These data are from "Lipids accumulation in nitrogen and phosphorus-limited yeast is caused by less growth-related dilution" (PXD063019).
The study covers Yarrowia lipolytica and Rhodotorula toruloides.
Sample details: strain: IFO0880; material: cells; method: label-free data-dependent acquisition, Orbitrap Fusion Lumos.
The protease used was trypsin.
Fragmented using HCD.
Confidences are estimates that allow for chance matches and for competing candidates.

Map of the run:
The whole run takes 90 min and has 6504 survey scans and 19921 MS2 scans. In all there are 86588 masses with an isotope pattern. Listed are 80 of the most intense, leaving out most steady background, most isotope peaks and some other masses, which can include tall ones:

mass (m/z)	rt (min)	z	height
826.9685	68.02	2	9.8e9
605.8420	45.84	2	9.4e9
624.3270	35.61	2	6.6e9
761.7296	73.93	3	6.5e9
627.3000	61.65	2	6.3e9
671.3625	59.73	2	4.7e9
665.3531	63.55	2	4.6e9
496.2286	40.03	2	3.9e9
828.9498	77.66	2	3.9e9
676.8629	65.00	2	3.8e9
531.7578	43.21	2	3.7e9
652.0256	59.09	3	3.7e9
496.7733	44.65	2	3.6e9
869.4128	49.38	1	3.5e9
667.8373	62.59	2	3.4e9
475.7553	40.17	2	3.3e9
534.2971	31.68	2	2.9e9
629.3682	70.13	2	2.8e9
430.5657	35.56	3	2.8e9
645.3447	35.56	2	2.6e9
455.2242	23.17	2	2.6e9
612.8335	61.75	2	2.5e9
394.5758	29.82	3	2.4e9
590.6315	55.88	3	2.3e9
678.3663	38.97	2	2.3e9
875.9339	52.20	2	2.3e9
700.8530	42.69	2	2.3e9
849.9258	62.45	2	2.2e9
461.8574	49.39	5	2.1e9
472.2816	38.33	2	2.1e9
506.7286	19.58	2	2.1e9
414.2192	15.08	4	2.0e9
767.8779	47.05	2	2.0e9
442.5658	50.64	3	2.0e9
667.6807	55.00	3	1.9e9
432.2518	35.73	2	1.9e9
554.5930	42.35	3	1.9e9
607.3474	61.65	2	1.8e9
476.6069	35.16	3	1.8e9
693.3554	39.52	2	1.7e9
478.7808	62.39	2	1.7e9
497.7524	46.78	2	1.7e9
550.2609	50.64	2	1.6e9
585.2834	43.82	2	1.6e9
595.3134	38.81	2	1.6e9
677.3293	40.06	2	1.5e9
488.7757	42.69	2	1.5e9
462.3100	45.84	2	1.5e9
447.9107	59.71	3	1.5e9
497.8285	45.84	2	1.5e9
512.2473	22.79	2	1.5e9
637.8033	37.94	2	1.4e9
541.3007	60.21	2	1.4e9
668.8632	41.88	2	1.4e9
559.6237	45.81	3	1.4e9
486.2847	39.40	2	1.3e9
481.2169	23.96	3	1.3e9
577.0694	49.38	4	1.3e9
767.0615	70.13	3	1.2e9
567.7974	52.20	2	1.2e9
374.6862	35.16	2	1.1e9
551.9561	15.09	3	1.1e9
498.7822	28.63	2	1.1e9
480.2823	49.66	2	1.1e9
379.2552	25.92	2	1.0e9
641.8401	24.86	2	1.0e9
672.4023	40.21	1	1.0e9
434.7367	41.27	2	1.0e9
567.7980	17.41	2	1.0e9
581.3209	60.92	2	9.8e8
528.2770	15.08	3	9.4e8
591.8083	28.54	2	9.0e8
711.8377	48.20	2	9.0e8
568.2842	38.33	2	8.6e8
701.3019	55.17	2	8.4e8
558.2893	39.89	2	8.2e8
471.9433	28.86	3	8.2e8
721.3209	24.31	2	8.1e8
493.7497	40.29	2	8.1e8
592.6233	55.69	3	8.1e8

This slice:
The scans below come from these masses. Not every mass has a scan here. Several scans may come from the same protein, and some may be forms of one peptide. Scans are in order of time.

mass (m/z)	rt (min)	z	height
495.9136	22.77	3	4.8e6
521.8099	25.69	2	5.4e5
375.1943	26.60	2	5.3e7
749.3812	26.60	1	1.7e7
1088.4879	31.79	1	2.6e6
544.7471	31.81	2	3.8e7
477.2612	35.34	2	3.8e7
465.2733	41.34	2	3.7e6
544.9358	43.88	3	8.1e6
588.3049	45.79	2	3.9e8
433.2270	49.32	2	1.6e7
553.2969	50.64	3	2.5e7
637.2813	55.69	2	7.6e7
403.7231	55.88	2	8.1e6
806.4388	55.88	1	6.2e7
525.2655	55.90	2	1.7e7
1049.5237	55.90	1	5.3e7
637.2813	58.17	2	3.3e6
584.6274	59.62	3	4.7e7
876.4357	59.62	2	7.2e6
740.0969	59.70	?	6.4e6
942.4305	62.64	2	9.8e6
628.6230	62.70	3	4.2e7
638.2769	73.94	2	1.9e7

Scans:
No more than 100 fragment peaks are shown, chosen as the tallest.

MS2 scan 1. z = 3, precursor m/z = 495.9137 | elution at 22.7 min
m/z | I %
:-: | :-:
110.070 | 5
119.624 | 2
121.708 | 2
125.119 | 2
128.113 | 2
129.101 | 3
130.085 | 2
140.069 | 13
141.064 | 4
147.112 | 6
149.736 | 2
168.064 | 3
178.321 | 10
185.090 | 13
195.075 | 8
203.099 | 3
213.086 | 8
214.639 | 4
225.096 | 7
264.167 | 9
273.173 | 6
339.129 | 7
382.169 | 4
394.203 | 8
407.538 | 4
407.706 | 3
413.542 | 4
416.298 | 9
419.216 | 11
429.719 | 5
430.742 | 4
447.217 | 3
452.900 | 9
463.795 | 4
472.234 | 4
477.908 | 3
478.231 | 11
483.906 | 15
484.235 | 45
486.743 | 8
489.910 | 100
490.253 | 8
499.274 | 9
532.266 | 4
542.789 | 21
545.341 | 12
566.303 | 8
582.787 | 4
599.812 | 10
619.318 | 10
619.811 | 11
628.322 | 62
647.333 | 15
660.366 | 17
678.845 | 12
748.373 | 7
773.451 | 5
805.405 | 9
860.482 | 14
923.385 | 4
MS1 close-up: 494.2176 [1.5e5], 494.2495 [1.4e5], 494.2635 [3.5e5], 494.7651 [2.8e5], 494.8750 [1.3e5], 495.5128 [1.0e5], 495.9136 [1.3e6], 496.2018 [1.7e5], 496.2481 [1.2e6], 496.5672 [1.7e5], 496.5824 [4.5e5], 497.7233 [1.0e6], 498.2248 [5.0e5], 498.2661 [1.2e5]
First choice: ETGNSHSLDELRK
ID confidence: 99%
From: E3 ubiquitin protein ligase (FGENESH: predicted gene_3.617, A0A0K3CCP3)
Explained peaks:
489.910  precursor-H2O+++
628.322  y11++
542.789  y9++
660.366  y5
860.482  y7
545.341  y4
678.845  y12++
619.811  y11-NH3++
419.216  y11+++
599.812  y10++
619.318  y11-H2O++
264.167  y4-H2O++
499.274  y8++
416.298  y3
452.900  y12+++
213.086  b2-H2O
225.096  internal-SH
273.173  y4++
147.112  y1
110.070  H immonium
773.451  y6
923.385  b9-H2O
430.742  y7++
203.099  a2
129.101  y1-H2O
130.085  y1-NH3

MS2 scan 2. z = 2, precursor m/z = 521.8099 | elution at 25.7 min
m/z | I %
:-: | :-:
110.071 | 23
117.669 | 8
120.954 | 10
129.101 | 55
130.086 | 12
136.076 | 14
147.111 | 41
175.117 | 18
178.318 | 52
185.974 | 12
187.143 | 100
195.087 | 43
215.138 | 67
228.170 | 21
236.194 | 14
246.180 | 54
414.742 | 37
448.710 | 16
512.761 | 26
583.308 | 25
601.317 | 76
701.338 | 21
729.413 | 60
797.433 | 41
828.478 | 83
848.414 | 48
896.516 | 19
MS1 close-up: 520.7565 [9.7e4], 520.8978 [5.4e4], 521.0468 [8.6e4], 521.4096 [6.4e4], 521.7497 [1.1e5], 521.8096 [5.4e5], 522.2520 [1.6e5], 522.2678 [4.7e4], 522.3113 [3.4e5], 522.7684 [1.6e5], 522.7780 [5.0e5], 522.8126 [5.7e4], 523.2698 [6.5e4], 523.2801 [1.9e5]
First choice: TLVKPEEVK
ID confidence: 99%
From: UROD/MetE-like protein (AAT19DRAFT_12920, A0A2T0AD11)
Explained peaks:
187.143  a2
828.478  y7
601.317  y5
215.138  b2
729.413  y6
129.101  y1-H2O
246.180  y2
797.433  b7
147.111  y1
414.742  y7++
583.308  y5-H2O
228.170  y2-H2O
896.516  b8
130.086  y1-NH3

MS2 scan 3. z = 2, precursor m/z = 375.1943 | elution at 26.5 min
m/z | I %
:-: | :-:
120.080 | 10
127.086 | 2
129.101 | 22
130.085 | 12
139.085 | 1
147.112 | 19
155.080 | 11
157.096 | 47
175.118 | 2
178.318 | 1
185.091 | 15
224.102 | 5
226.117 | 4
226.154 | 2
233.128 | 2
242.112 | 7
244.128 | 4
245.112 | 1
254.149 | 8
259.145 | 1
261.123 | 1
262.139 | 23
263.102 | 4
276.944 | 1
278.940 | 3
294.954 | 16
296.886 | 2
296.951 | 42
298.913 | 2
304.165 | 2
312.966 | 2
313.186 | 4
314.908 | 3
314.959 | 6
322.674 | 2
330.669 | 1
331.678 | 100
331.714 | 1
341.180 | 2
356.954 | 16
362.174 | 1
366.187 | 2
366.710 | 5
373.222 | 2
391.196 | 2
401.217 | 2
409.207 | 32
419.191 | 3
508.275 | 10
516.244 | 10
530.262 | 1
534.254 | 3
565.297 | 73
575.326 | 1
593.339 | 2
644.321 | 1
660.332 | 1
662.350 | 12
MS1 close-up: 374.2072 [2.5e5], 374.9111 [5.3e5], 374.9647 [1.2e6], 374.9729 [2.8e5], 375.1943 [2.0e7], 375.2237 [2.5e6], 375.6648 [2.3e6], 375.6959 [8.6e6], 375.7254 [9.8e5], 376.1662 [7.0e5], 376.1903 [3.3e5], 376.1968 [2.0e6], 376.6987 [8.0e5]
First choice: SPGVFDK
ID confidence: 99%
From: Uncharacterized protein (FGENESH: predicted gene_1.505, A0A0K3C4S4)
Explained peaks:
331.678  y6++
565.297  y5
157.096  a2
409.207  y3
262.139  y2
129.101  y1-H2O
147.112  y1
185.091  b2
662.350  y6
130.085  y1-NH3
155.080  internal-PG
516.244  internal-PGVFD
120.080  F immonium
508.275  y4
254.149  internal-PGV
242.112  b3
224.102  b3-H2O
313.186  a4
263.102  internal-FD
244.128  y2-H2O
419.191  internal-GVFD
341.180  b4
304.165  internal-GVF
401.217  internal-PGVF
127.086  internal-PG-CO
322.674  y6-H2O++
366.187  precursor-H2O++
391.196  y3-H2O
245.112  y2-NH3

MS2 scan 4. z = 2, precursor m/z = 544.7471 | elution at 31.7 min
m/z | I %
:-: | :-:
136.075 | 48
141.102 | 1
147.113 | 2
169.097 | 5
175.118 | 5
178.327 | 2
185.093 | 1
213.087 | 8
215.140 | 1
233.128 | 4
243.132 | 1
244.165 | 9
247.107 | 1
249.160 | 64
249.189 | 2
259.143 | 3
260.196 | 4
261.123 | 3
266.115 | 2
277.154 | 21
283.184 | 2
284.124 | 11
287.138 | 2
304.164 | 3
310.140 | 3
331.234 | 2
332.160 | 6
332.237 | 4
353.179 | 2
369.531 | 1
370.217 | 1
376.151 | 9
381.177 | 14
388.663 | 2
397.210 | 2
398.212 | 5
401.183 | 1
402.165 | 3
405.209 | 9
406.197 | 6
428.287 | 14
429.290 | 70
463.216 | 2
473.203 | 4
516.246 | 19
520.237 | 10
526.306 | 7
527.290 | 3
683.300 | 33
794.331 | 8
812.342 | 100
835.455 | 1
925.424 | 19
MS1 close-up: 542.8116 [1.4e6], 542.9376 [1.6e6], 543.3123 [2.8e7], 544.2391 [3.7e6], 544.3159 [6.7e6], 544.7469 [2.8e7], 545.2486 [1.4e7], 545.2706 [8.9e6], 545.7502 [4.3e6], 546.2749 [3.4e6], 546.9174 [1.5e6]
First choice: YLEYDTER
ID confidence: 99%
From: UROD/MetE-like protein (AAT19DRAFT_12920, A0A2T0AD11)
Explained peaks:
812.342  y6
249.160  a2
136.075  Y immonium
683.300  y5
277.154  b2
925.424  y7
520.237  y4
405.209  y3
794.331  y6-H2O
406.197  b3
175.118  y1
304.164  y2
259.143  b2-H2O
463.216  y7++
287.138  y2-NH3
243.132  internal-LE
215.140  internal-LE-CO

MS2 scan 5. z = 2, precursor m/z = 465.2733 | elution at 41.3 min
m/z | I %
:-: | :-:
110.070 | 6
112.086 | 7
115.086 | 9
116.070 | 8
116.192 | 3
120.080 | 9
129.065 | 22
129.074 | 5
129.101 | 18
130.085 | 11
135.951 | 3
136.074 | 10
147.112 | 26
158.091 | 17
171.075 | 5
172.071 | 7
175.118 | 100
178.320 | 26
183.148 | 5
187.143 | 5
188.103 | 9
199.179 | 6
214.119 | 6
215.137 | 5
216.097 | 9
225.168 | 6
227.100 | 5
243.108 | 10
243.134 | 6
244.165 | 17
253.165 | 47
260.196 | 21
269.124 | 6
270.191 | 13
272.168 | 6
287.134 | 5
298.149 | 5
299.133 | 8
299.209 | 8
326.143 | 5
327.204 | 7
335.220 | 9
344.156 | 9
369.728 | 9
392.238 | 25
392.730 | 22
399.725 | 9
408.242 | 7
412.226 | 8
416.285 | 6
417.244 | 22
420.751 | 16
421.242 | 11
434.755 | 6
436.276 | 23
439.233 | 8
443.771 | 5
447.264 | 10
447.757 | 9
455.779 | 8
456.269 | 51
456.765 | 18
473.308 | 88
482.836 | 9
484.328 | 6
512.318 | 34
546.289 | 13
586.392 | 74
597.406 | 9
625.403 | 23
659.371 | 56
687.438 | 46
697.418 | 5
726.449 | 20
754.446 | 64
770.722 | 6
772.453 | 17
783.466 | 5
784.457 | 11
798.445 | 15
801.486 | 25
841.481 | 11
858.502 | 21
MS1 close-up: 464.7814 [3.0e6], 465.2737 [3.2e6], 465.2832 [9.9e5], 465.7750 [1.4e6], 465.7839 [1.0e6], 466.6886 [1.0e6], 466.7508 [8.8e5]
First choice: AGNTLGGVLK
ID confidence: 99%
From: BY PROTMAP: gi|472581766|gb|EMS19481.1| Rho GTPase-activating protein [Rhodosporidium toruloides NP11] gi|647402502|emb|CDR48735.1| RHTO0S20e00232g1_1 [Rhodosporidium toruloides] (FGENESH: predicted gene_15.6, A0A0K3CMI6)
Explained peaks:
473.308  y5
586.392  y6
456.269  precursor-H2O++
687.438  y7
147.112  y1
392.238  y8-H2O++
801.486  y8
129.065  b2
392.730  y8-NH3++
260.196  y2
858.502  y9
129.101  y1-H2O
456.765  precursor-NH3++
420.751  y9-H2O++
841.481  y9-NH3
784.457  y8-NH3
130.085  y1-NH3
421.242  y9-NH3++
243.108  b3
344.156  b4
335.220  y7-H2O++
216.097  internal-NT
188.103  internal-NT-CO
439.233  b5-H2O
327.204  internal-LGGV
172.071  internal-GN
416.285  y4
214.119  internal-GGV
326.143  b4-H2O
783.466  y8-H2O
215.137  internal-TL
187.143  internal-TL-CO

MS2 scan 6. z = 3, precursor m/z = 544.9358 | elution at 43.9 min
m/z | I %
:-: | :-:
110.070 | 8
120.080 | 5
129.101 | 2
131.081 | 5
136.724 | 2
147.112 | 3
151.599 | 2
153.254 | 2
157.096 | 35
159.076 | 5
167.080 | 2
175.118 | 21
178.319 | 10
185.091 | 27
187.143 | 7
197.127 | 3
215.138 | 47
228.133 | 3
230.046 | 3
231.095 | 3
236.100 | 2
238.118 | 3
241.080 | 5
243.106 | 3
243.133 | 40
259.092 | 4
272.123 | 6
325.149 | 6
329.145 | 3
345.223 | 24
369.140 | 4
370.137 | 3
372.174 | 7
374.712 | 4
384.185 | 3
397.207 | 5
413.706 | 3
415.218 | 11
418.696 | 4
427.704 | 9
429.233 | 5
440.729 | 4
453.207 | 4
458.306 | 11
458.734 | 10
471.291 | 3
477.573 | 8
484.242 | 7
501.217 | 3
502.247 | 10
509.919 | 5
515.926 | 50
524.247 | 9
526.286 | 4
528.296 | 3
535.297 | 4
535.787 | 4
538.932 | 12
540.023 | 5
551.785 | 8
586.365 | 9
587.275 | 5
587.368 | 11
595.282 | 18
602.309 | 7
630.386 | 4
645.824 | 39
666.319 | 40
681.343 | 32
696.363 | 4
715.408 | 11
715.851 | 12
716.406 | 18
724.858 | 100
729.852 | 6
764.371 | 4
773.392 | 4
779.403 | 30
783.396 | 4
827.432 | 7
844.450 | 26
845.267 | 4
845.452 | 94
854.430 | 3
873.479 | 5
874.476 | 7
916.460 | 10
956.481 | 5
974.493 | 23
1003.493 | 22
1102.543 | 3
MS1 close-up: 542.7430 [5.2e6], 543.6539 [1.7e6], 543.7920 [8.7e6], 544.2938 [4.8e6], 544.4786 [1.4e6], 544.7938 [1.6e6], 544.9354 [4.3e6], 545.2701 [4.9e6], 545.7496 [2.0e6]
First choice: SPSASTVSHLAAAYDR
ID confidence: 99%
From: BY PROTMAP: gi|472581766|gb|EMS19481.1| Rho GTPase-activating protein [Rhodosporidium toruloides NP11] gi|647402502|emb|CDR48735.1| RHTO0S20e00232g1_1 [Rhodosporidium toruloides] (FGENESH: predicted gene_15.6, A0A0K3CMI6)
Explained peaks:
724.858  y14++
515.926  y15+++
666.319  y6
645.824  y12++
157.096  a2
681.343  y13++
779.403  y7
185.091  b2
1003.493  y9
175.118  y1
595.282  y5
715.851  y14-H2O++
538.932  precursor-H2O+++
916.460  y8
458.734  y8++
502.247  y9++
427.704  b9++
524.247  y4
551.785  y10++
110.070  H immonium
602.309  y11++
484.242  b10++
272.123  b3
325.149  b4-H2O
729.852  b15++
131.081  internal-SA-CO
159.076  internal-SA
418.696  b9-H2O++
453.207  y3
773.392  y15++
764.371  y15-H2O++
167.080  b2-H2O
Another precursor seems to contribute: LEEEQLGLR (2+), giving b2 243.133, y3 345.223, b3 372.174, y4 458.306, b4 501.217, y5 586.365, y6 715.408, y7 844.450

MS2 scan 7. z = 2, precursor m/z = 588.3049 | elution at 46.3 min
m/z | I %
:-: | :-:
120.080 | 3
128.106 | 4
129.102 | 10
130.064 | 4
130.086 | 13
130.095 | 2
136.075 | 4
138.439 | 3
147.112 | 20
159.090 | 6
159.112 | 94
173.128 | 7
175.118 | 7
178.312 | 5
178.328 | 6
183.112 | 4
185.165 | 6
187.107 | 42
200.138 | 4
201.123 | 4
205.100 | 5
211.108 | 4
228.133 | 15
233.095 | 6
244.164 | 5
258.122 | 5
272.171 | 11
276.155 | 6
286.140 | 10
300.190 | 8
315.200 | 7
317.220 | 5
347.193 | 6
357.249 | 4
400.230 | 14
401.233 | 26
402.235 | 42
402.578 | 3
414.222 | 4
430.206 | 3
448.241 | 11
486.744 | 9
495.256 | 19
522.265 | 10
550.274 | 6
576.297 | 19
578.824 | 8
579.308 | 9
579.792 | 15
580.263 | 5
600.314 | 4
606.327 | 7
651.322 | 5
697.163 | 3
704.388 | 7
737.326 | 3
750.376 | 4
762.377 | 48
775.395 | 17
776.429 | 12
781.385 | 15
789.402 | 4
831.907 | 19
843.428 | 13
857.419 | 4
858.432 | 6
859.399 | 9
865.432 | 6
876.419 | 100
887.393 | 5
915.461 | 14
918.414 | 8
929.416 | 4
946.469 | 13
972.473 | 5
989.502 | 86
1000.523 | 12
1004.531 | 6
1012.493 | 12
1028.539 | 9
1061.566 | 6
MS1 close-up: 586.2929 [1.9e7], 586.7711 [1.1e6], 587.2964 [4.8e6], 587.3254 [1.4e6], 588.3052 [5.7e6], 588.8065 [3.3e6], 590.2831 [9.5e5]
First choice: SVINWQTAEK
ID confidence: 99%
From: Superoxide dismutase (AAT19DRAFT_15909, A0A2T0A5F0)
Explained peaks:
876.419  y7
159.112  a2
989.502  y8
762.377  y6
187.107  b2
147.112  y1
495.256  y8++
576.297  y5
579.792  precursor-NH3++
228.133  internal-IN
130.086  y1-NH3
448.241  y4
129.102  y1-H2O
486.744  y8-NH3++
859.399  y7-NH3
300.190  b3
347.193  y3
159.090  W immonium
276.155  y2
972.473  y8-NH3
600.314  b5
200.138  internal-IN-CO

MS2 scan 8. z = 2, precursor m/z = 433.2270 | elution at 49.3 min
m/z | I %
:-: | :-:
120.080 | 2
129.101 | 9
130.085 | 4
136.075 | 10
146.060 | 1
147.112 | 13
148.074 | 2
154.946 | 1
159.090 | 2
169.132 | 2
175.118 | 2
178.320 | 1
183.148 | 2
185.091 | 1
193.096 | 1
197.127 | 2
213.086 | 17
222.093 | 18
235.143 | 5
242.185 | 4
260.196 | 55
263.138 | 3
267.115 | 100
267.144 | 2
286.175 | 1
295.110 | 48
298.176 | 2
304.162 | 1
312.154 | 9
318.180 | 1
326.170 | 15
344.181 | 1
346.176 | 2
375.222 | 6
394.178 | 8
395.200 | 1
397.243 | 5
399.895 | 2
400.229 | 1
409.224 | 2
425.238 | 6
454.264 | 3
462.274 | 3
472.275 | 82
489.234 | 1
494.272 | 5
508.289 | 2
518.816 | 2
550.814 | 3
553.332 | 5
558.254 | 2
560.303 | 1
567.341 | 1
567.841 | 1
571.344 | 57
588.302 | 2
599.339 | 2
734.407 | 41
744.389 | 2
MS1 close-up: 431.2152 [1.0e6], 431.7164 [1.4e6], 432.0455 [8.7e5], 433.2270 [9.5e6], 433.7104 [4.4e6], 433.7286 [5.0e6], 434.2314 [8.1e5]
First choice: MYVPDIK
ID confidence: 99%
From: UROD/MetE-like protein (AAT19DRAFT_12920, A0A2T0AD11)
Explained peaks:
267.115  a2
472.275  y4
571.344  y5
260.196  y2
295.110  b2
734.407  y6
213.086  internal-PD
326.170  internal-PDI
147.112  y1
136.075  Y immonium
129.101  y1-H2O
312.154  internal-VPD
394.178  b3
425.238  internal-VPDI
375.222  y3
553.332  y5-H2O
235.143  internal-YV-CO
242.185  y2-H2O
130.085  y1-NH3
454.264  y4-H2O
263.138  internal-YV
169.132  internal-VP-CO
197.127  internal-VP
286.175  y5++
185.091  internal-PD-CO

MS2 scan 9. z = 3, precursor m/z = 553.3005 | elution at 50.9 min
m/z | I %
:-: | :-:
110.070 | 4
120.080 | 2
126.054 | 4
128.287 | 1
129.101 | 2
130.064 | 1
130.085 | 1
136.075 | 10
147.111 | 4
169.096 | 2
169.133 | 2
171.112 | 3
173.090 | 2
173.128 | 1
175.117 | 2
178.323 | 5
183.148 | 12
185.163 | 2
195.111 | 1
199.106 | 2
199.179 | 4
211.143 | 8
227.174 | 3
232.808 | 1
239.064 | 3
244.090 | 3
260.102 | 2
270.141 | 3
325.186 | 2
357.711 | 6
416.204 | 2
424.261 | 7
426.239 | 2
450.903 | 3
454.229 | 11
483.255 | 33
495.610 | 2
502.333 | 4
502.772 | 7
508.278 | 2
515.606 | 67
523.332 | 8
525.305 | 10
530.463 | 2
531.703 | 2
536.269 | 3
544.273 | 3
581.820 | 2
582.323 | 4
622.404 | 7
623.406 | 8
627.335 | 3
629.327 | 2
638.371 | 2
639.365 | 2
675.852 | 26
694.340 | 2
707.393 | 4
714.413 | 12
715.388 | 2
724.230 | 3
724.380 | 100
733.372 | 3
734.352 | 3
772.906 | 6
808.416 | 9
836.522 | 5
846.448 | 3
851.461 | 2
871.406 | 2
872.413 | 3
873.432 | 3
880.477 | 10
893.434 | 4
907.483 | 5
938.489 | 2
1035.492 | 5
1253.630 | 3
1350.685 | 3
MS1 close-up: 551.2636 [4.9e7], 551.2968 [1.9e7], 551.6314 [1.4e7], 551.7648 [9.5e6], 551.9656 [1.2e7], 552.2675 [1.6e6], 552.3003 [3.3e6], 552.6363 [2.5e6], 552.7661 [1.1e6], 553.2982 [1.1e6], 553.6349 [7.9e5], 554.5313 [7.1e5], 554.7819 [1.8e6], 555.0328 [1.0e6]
First choice: IPPPSEVSHPDLLTR
ID confidence: 99%
From: BY PROTMAP: gi|472581766|gb|EMS19481.1| Rho GTPase-activating protein [Rhodosporidium toruloides NP11] gi|647402502|emb|CDR48735.1| RHTO0S20e00232g1_1 [Rhodosporidium toruloides] (FGENESH: predicted gene_15.6, A0A0K3CMI6)
Explained peaks:
724.380  y13++
515.606  y14+++
483.255  y13+++
675.852  y12++
183.148  a2
714.413  y6
211.143  b2
357.711  y6++
772.906  y14++
502.333  y4
110.070  H immonium
627.335  y11++
1350.685  y12
450.903  y12+++
1253.630  y11
938.489  y8
715.388  y13-H2O++
426.239  y7++
851.461  y7
175.117  y1

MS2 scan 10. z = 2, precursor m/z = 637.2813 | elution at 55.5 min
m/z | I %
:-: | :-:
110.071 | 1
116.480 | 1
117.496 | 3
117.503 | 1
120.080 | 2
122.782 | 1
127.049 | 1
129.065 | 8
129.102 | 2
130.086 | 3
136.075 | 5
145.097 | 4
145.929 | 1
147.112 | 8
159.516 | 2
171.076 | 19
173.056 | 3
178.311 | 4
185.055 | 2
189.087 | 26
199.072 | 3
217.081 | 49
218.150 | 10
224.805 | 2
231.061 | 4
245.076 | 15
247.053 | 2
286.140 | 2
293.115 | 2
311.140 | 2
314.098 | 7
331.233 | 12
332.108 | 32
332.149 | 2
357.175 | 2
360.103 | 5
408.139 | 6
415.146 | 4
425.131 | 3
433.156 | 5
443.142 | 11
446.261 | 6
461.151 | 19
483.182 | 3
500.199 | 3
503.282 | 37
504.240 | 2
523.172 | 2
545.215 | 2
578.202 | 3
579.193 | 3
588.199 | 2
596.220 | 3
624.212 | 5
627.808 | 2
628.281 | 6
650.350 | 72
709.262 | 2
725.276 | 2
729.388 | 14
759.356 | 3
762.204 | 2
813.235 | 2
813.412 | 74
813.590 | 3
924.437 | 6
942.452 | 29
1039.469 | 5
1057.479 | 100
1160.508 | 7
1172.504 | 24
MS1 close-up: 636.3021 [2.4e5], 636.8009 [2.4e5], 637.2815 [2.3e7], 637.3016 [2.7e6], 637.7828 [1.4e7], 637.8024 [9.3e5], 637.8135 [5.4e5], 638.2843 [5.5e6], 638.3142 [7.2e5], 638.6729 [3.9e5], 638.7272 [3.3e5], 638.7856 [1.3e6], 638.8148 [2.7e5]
First choice: TDDEYFGDLAK
ID confidence: 99%
From: UROD/MetE-like protein (AAT19DRAFT_12920, A0A2T0AD11)
Explained peaks:
1057.479  y9
813.412  y7
650.350  y6
217.081  b2
503.282  y5
332.108  b3
942.452  y8
189.087  a2
1172.504  y10
461.151  b4
245.076  internal-DE
331.233  y3
443.142  b4-H2O
218.150  y2
147.112  y1
314.098  b3-H2O
408.139  internal-DEY
924.437  y8-H2O
628.281  precursor-H2O++
446.261  y4
433.156  a4
1039.469  y9-H2O
624.212  b5
360.103  internal-DDE
136.075  Y immonium
231.061  internal-DD
130.086  y1-NH3
596.220  a5
199.072  b2-H2O
173.056  internal-GD
120.080  F immonium
286.140  internal-GDL
311.140  internal-YF
357.175  internal-GDLA
293.115  internal-EY
129.102  y1-H2O

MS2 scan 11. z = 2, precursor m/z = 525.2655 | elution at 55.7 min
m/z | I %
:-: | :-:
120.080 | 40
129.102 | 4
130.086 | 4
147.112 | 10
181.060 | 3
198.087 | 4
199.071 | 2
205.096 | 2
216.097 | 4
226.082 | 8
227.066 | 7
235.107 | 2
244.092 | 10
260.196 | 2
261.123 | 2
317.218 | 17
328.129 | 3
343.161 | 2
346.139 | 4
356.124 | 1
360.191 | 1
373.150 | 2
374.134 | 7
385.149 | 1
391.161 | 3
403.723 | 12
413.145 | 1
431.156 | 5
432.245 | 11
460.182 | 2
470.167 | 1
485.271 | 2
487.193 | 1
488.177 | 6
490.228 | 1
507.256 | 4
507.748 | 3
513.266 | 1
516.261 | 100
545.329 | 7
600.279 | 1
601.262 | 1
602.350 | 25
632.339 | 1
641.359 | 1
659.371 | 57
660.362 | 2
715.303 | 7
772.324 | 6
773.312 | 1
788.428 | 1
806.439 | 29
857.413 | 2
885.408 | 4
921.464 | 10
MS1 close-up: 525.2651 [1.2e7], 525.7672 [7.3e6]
First choice: QDFGGLDGLK
ID confidence: 99%
From: Superoxide dismutase (AAT19DRAFT_15909, A0A2T0A5F0)
Explained peaks:
516.261  precursor-H2O++
659.371  y7
120.080  F immonium
806.439  y8
602.350  y6
317.218  y3
403.723  y8++
432.245  y4
147.112  y1
921.464  y9
244.092  b2
226.082  b2-H2O
374.134  b3-NH3
545.329  y5
715.303  b7-H2O
227.066  b2-NH3
772.324  b8-H2O
488.177  b5-NH3
431.156  b4-NH3
130.086  y1-NH3
885.408  b9-H2O
216.097  a2
129.102  y1-H2O
391.161  b3
260.196  y2
205.096  internal-FG
373.150  b3-H2O
343.161  internal-GGLD
600.279  b6-H2O
601.262  b6-NH3
641.359  y7-H2O
487.193  b5-H2O
773.312  b8-NH3
788.428  y8-H2O

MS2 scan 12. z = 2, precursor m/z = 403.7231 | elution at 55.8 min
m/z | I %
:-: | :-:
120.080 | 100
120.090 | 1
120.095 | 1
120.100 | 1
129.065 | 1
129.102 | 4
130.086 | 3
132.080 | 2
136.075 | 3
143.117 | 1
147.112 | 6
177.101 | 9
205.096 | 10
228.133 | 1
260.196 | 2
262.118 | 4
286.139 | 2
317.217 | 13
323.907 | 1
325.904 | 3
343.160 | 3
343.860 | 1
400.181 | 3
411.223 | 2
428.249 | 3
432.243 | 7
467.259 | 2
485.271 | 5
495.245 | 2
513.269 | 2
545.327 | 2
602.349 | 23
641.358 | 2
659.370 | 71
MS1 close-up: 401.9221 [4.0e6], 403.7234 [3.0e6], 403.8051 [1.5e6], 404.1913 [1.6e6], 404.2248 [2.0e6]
Compared with scan 11, the neutral mass is about 243.08 Da lighter. The two peak together, so the shorter may have broken off the longer in the ion source. Recurring here: scan 11's y1, y2, y3, y4, y5, y6 and y7.
First choice: FGGLDGLK
ID confidence: 99%
From: Superoxide dismutase (AAT19DRAFT_15909, A0A2T0A5F0)
Explained peaks:
120.080  F immonium
659.370  y7
602.349  y6
317.217  y3
205.096  b2
177.101  a2
432.243  y4
147.112  y1
129.102  y1-H2O
262.118  b3
343.160  internal-GGLD
130.086  y1-NH3
545.327  y5
641.358  y7-H2O
260.196  y2
286.139  internal-GLD
228.133  internal-GGL

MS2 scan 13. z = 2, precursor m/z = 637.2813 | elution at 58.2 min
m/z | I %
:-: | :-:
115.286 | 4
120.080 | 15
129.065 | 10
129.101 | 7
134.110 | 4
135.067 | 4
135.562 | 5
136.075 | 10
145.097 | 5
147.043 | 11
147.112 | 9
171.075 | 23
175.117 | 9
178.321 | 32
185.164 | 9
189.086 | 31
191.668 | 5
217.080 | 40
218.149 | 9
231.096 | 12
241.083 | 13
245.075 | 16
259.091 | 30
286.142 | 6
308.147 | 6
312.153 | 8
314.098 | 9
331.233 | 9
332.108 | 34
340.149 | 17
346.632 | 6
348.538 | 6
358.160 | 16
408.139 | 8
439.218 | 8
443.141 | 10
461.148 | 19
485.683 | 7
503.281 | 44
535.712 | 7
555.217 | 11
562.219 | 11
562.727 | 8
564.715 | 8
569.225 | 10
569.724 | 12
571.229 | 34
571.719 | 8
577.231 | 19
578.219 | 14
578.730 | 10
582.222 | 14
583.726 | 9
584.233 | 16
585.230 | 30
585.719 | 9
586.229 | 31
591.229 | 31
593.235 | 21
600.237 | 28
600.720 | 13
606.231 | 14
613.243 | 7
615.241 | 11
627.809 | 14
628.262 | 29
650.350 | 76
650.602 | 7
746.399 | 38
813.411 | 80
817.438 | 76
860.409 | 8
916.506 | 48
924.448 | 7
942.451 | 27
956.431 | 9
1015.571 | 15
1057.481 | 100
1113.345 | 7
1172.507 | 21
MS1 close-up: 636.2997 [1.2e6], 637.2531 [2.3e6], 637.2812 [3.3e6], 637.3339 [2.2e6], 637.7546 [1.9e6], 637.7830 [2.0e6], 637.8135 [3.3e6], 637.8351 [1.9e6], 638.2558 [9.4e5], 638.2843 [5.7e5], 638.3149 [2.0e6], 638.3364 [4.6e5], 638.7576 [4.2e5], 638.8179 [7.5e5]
The same precursor as scan 10, but 3 min later. The peaks in common include that scan's y2, y3, y5, y6, y7, y8, y9 and y10.
First choice: TDDEYFGDLAK
ID confidence: 99%
From: UROD/MetE-like protein (AAT19DRAFT_12920, A0A2T0AD11)
Explained peaks:
1057.481  y9
813.411  y7
650.350  y6
503.281  y5
217.080  b2
332.108  b3
189.086  a2
942.451  y8
1172.507  y10
461.148  b4
120.080  F immonium
443.141  b4-H2O
136.075  Y immonium
331.233  y3
218.149  y2
314.098  b3-H2O
147.112  y1
408.139  internal-DEY
924.448  y8-H2O
129.101  y1-H2O

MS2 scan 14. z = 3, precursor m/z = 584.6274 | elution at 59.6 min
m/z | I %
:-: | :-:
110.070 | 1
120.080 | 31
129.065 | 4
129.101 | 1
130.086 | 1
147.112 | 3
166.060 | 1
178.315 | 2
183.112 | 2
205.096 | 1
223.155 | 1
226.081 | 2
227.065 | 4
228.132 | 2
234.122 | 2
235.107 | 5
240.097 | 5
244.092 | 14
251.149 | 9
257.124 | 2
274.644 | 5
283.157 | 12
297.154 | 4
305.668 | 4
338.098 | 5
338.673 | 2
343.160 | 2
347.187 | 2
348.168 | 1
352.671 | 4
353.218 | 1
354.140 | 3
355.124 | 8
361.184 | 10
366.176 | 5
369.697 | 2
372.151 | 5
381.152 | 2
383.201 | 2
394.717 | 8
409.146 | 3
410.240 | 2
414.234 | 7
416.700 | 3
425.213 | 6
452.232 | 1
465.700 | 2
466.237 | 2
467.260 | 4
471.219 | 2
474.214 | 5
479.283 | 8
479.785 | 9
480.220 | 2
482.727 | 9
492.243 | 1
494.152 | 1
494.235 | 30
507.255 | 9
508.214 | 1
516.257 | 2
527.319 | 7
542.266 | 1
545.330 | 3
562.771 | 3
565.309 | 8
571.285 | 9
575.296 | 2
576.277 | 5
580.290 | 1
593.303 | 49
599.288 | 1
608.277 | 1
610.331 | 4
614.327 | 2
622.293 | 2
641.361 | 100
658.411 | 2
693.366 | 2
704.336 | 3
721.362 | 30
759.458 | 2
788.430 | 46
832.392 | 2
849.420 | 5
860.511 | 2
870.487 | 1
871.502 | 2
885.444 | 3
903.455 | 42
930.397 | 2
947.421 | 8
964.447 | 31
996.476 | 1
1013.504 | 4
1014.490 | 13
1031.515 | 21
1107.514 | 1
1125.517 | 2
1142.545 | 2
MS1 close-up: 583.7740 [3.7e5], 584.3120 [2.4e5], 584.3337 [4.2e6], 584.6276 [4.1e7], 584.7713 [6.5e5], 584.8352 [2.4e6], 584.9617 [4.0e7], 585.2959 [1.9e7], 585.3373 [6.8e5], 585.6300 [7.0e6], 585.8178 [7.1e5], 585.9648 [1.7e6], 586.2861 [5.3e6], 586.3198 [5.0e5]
First choice: LHDQVQQDFGGLD[-18.0106]GLK
ID confidence: 85%
Also possible: other - 15%
From: Superoxide dismutase (AAT19DRAFT_15909, A0A2T0A5F0)
Explained peaks:
641.361  y7
593.303  b5
788.430  y8
903.455  y9
964.447  b8
120.080  F immonium
721.362  b6
494.235  b4
1031.515  y10
244.092  internal-DQ
1014.490  y10-NH3
361.184  b6++
251.149  b2
482.727  b8++
571.285  y11-H2O++
507.255  y10-H2O++
947.421  b8-NH3
394.717  y8++
565.309  a5
414.234  y4
527.319  y5
425.213  b7++
576.277  b5-NH3
474.214  b8-NH3++
849.420  b7
366.176  b3
372.151  internal-QQD
1013.504  y10-H2O
297.154  b5++
352.671  b6-NH3++
147.112  y1
885.444  y9-H2O
704.336  b6-NH3
416.700  b7-NH3++
471.219  internal-DQVQ
575.296  b5-H2O
228.132  internal-QV
832.392  b7-NH3
1142.545  y11-NH3
480.220  internal-HDQV
343.160  internal-DQV
466.237  a4
693.366  a6
516.257  y10++
257.124  internal-QQ
381.152  internal-HDQ
348.168  b3-H2O
580.290  y11++
205.096  internal-FG
452.232  y9++
129.101  y1-H2O
110.070  H immonium
223.155  a2
130.086  y1-NH3

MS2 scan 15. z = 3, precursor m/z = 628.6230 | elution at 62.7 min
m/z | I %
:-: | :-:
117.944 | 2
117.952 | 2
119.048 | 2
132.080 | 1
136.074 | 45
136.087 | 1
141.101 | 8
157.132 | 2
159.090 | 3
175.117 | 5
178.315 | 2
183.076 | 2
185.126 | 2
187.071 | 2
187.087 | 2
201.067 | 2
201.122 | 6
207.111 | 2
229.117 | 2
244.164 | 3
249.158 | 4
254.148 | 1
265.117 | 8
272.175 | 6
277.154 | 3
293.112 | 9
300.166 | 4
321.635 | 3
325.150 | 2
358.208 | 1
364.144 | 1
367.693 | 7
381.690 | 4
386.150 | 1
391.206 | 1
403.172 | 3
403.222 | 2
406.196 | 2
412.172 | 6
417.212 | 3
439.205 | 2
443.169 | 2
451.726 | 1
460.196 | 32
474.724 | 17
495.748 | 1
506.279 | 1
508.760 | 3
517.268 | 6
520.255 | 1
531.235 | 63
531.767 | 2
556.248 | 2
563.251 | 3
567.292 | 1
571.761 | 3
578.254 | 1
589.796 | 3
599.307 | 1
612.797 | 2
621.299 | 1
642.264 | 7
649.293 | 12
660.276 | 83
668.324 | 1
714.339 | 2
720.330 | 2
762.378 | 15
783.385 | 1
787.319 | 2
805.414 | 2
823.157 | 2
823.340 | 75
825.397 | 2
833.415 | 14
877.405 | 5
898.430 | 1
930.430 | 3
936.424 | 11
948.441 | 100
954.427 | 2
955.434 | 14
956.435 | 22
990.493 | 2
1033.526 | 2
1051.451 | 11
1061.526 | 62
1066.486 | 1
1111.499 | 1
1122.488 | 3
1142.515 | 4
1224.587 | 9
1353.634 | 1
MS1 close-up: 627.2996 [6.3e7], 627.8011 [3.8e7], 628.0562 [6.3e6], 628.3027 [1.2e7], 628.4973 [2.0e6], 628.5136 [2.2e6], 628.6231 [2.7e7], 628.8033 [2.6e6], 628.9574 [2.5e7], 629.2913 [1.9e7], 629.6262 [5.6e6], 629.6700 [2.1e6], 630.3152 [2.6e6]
First choice: AYREELADLYEAGC[+125.0477]R
ID confidence: 99%
From: UROD/MetE-like protein (AAT19DRAFT_12920, A0A2T0AD11)
Explained peaks:
948.441  b8
660.276  y5
823.340  y6
531.235  y4
1061.526  b9
136.074  Y immonium
460.196  y3
474.724  b8++
762.378  b6
833.415  b7
649.293  b5
1051.451  y8
936.424  y7
293.112  internal-YE
1224.587  b10
265.117  internal-YE-CO
642.264  y5-H2O
201.122  internal-DL-CO
412.172  y6++
175.117  y1
249.158  internal-LY-CO
381.690  b6++
417.212  b7++
403.172  y2
321.635  y5-H2O++
1122.488  y9
277.154  internal-LY
930.430  b8-H2O
443.169  y3-NH3
207.111  a2
185.126  internal-LA
612.797  b10++
229.117  internal-DL
805.414  a7
157.132  internal-LA-CO
187.071  internal-AD
325.150  b5++
1033.526  a9
406.196  internal-LYE
386.150  y2-NH3
578.254  internal-YREE
1353.634  b11
391.206  b3
621.299  a5
520.255  b4

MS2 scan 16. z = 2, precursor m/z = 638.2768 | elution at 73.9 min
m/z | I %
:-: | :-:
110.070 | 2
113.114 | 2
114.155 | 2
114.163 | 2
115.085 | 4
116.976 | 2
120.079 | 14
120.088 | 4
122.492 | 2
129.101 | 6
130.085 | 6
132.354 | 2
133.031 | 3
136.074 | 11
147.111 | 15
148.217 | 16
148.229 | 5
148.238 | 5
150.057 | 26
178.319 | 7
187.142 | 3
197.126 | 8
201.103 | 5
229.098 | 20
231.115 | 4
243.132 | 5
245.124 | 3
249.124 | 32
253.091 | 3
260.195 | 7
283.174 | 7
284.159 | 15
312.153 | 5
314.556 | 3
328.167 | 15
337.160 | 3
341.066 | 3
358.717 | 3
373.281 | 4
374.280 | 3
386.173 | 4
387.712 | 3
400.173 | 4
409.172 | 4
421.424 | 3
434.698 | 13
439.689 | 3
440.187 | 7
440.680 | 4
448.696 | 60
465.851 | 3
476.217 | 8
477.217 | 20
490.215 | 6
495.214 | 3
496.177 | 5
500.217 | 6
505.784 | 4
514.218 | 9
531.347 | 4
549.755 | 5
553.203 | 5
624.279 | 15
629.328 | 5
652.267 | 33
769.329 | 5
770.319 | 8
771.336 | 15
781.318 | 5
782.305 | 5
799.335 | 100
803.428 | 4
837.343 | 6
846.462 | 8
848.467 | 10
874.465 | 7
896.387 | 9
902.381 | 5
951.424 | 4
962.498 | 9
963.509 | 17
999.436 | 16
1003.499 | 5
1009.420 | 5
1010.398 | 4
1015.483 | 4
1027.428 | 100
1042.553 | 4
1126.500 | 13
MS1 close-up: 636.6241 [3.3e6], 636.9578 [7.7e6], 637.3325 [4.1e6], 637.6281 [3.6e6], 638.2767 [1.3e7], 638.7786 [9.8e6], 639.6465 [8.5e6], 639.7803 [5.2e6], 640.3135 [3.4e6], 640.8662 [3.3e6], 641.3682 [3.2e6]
First choice: NEHDGVFPMVM
ID confidence: 99%
From: Riboflavin kinase (FGENESH: predicted gene_10.1, A0A0K3CK48)
Explained peaks:
799.335  b7
1027.428  b9
448.696  b8++
652.267  b6
249.124  y2
150.057  y1
477.217  y4
229.098  internal-PM
999.436  a9
771.336  a7
328.167  internal-PMV
624.279  y5
120.079  F immonium
1126.500  b10
896.387  b8
514.218  b9++
440.187  b8-NH3++
553.203  b5
781.318  b7-H2O
782.305  b7-NH3
201.103  internal-PM-CO
1009.420  b9-H2O
496.177  b4
400.173  b7++
1010.398  b9-NH3
231.115  y2-H2O
439.689  b8-H2O++
253.091  internal-HD
110.070  H immonium

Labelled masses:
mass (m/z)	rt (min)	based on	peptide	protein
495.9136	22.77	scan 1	ETGNSHSLDELRK	E3 ubiquitin protein ligase (A0A0K3CCP3)
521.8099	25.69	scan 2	TLVKPEEVK	UROD/MetE-like protein (A0A2T0AD11)
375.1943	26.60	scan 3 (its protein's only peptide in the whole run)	SPGVFDK	Uncharacterized protein (A0A0K3C4S4) (rests on one peptide)
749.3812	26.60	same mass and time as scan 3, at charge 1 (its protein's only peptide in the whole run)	SPGVFDK	Uncharacterized protein (A0A0K3C4S4) (rests on one peptide)
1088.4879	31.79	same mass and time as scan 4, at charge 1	YLEYDTER	UROD/MetE-like protein (A0A2T0AD11)
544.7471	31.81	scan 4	YLEYDTER	UROD/MetE-like protein (A0A2T0AD11)
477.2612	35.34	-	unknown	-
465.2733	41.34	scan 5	AGNTLGGVLK	BY PROTMAP: gi|472581766|gb|EMS19481.1| Rho GTPase-activating protein [Rhodosporidium toruloides NP11] gi|647402502|emb|CDR48735.1| RHTO0S20e00232g1_1 [Rhodosporidium toruloides] (A0A0K3CMI6)
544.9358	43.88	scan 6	SPSASTVSHLAAAYDR	BY PROTMAP: gi|472581766|gb|EMS19481.1| Rho GTPase-activating protein [Rhodosporidium toruloides NP11] gi|647402502|emb|CDR48735.1| RHTO0S20e00232g1_1 [Rhodosporidium toruloides] (A0A0K3CMI6)
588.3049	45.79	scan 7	SVINWQTAEK	Superoxide dismutase (A0A2T0A5F0)
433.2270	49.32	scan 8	MYVPDIK	UROD/MetE-like protein (A0A2T0AD11)
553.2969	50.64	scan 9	IPPPSEVSHPDLLTR	BY PROTMAP: gi|472581766|gb|EMS19481.1| Rho GTPase-activating protein [Rhodosporidium toruloides NP11] gi|647402502|emb|CDR48735.1| RHTO0S20e00232g1_1 [Rhodosporidium toruloides] (A0A0K3CMI6)
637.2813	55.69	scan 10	TDDEYFGDLAK	UROD/MetE-like protein (A0A2T0AD11)
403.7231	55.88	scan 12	FGGLDGLK	Superoxide dismutase (A0A2T0A5F0)
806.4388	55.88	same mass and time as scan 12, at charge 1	FGGLDGLK	Superoxide dismutase (A0A2T0A5F0)
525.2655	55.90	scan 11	QDFGGLDGLK	Superoxide dismutase (A0A2T0A5F0)
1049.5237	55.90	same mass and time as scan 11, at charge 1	QDFGGLDGLK	Superoxide dismutase (A0A2T0A5F0)
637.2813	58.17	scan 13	TDDEYFGDLAK	UROD/MetE-like protein (A0A2T0AD11)
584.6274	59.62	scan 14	LHDQVQQDFGGLD[-18.0106]GLK	Superoxide dismutase (A0A2T0A5F0)
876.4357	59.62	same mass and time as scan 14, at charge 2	LHDQVQQDFGGLD[-18.0106]GLK	Superoxide dismutase (A0A2T0A5F0)
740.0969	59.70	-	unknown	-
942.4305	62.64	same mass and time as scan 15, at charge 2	AYREELADLYEAGC[+125.0477]R	UROD/MetE-like protein (A0A2T0AD11)
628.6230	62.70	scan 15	AYREELADLYEAGC[+125.0477]R	UROD/MetE-like protein (A0A2T0AD11)
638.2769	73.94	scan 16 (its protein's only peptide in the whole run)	NEHDGVFPMVM	Riboflavin kinase (A0A0K3CK48) (rests on one peptide)

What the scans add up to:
- Scans 2, 4, 8, 10, 13 and 15: 5 peptides of UROD/MetE-like protein (AAT19DRAFT_12920, A0A2T0AD11). These scans cover residues 97-103, 139-147, 175-200 and 289-296 of its 396 residues.
- Scans 5, 6 and 9: 3 peptides of BY PROTMAP: gi|472581766|gb|EMS19481.1| Rho GTPase-activating protein [Rhodosporidium toruloides NP11] gi|647402502|emb|CDR48735.1| RHTO0S20e00232g1_1 [Rhodosporidium toruloides] (FGENESH: predicted gene_15.6, A0A0K3CMI6). These scans cover residues 125-139, 312-327 and 465-474 of its 491 residues.
- Scans 7, 11, 12 and 14: 4 peptides of Superoxide dismutase (AAT19DRAFT_15909, A0A2T0A5F0). These scans cover residues 112-127 and 198-207 of its 212 residues.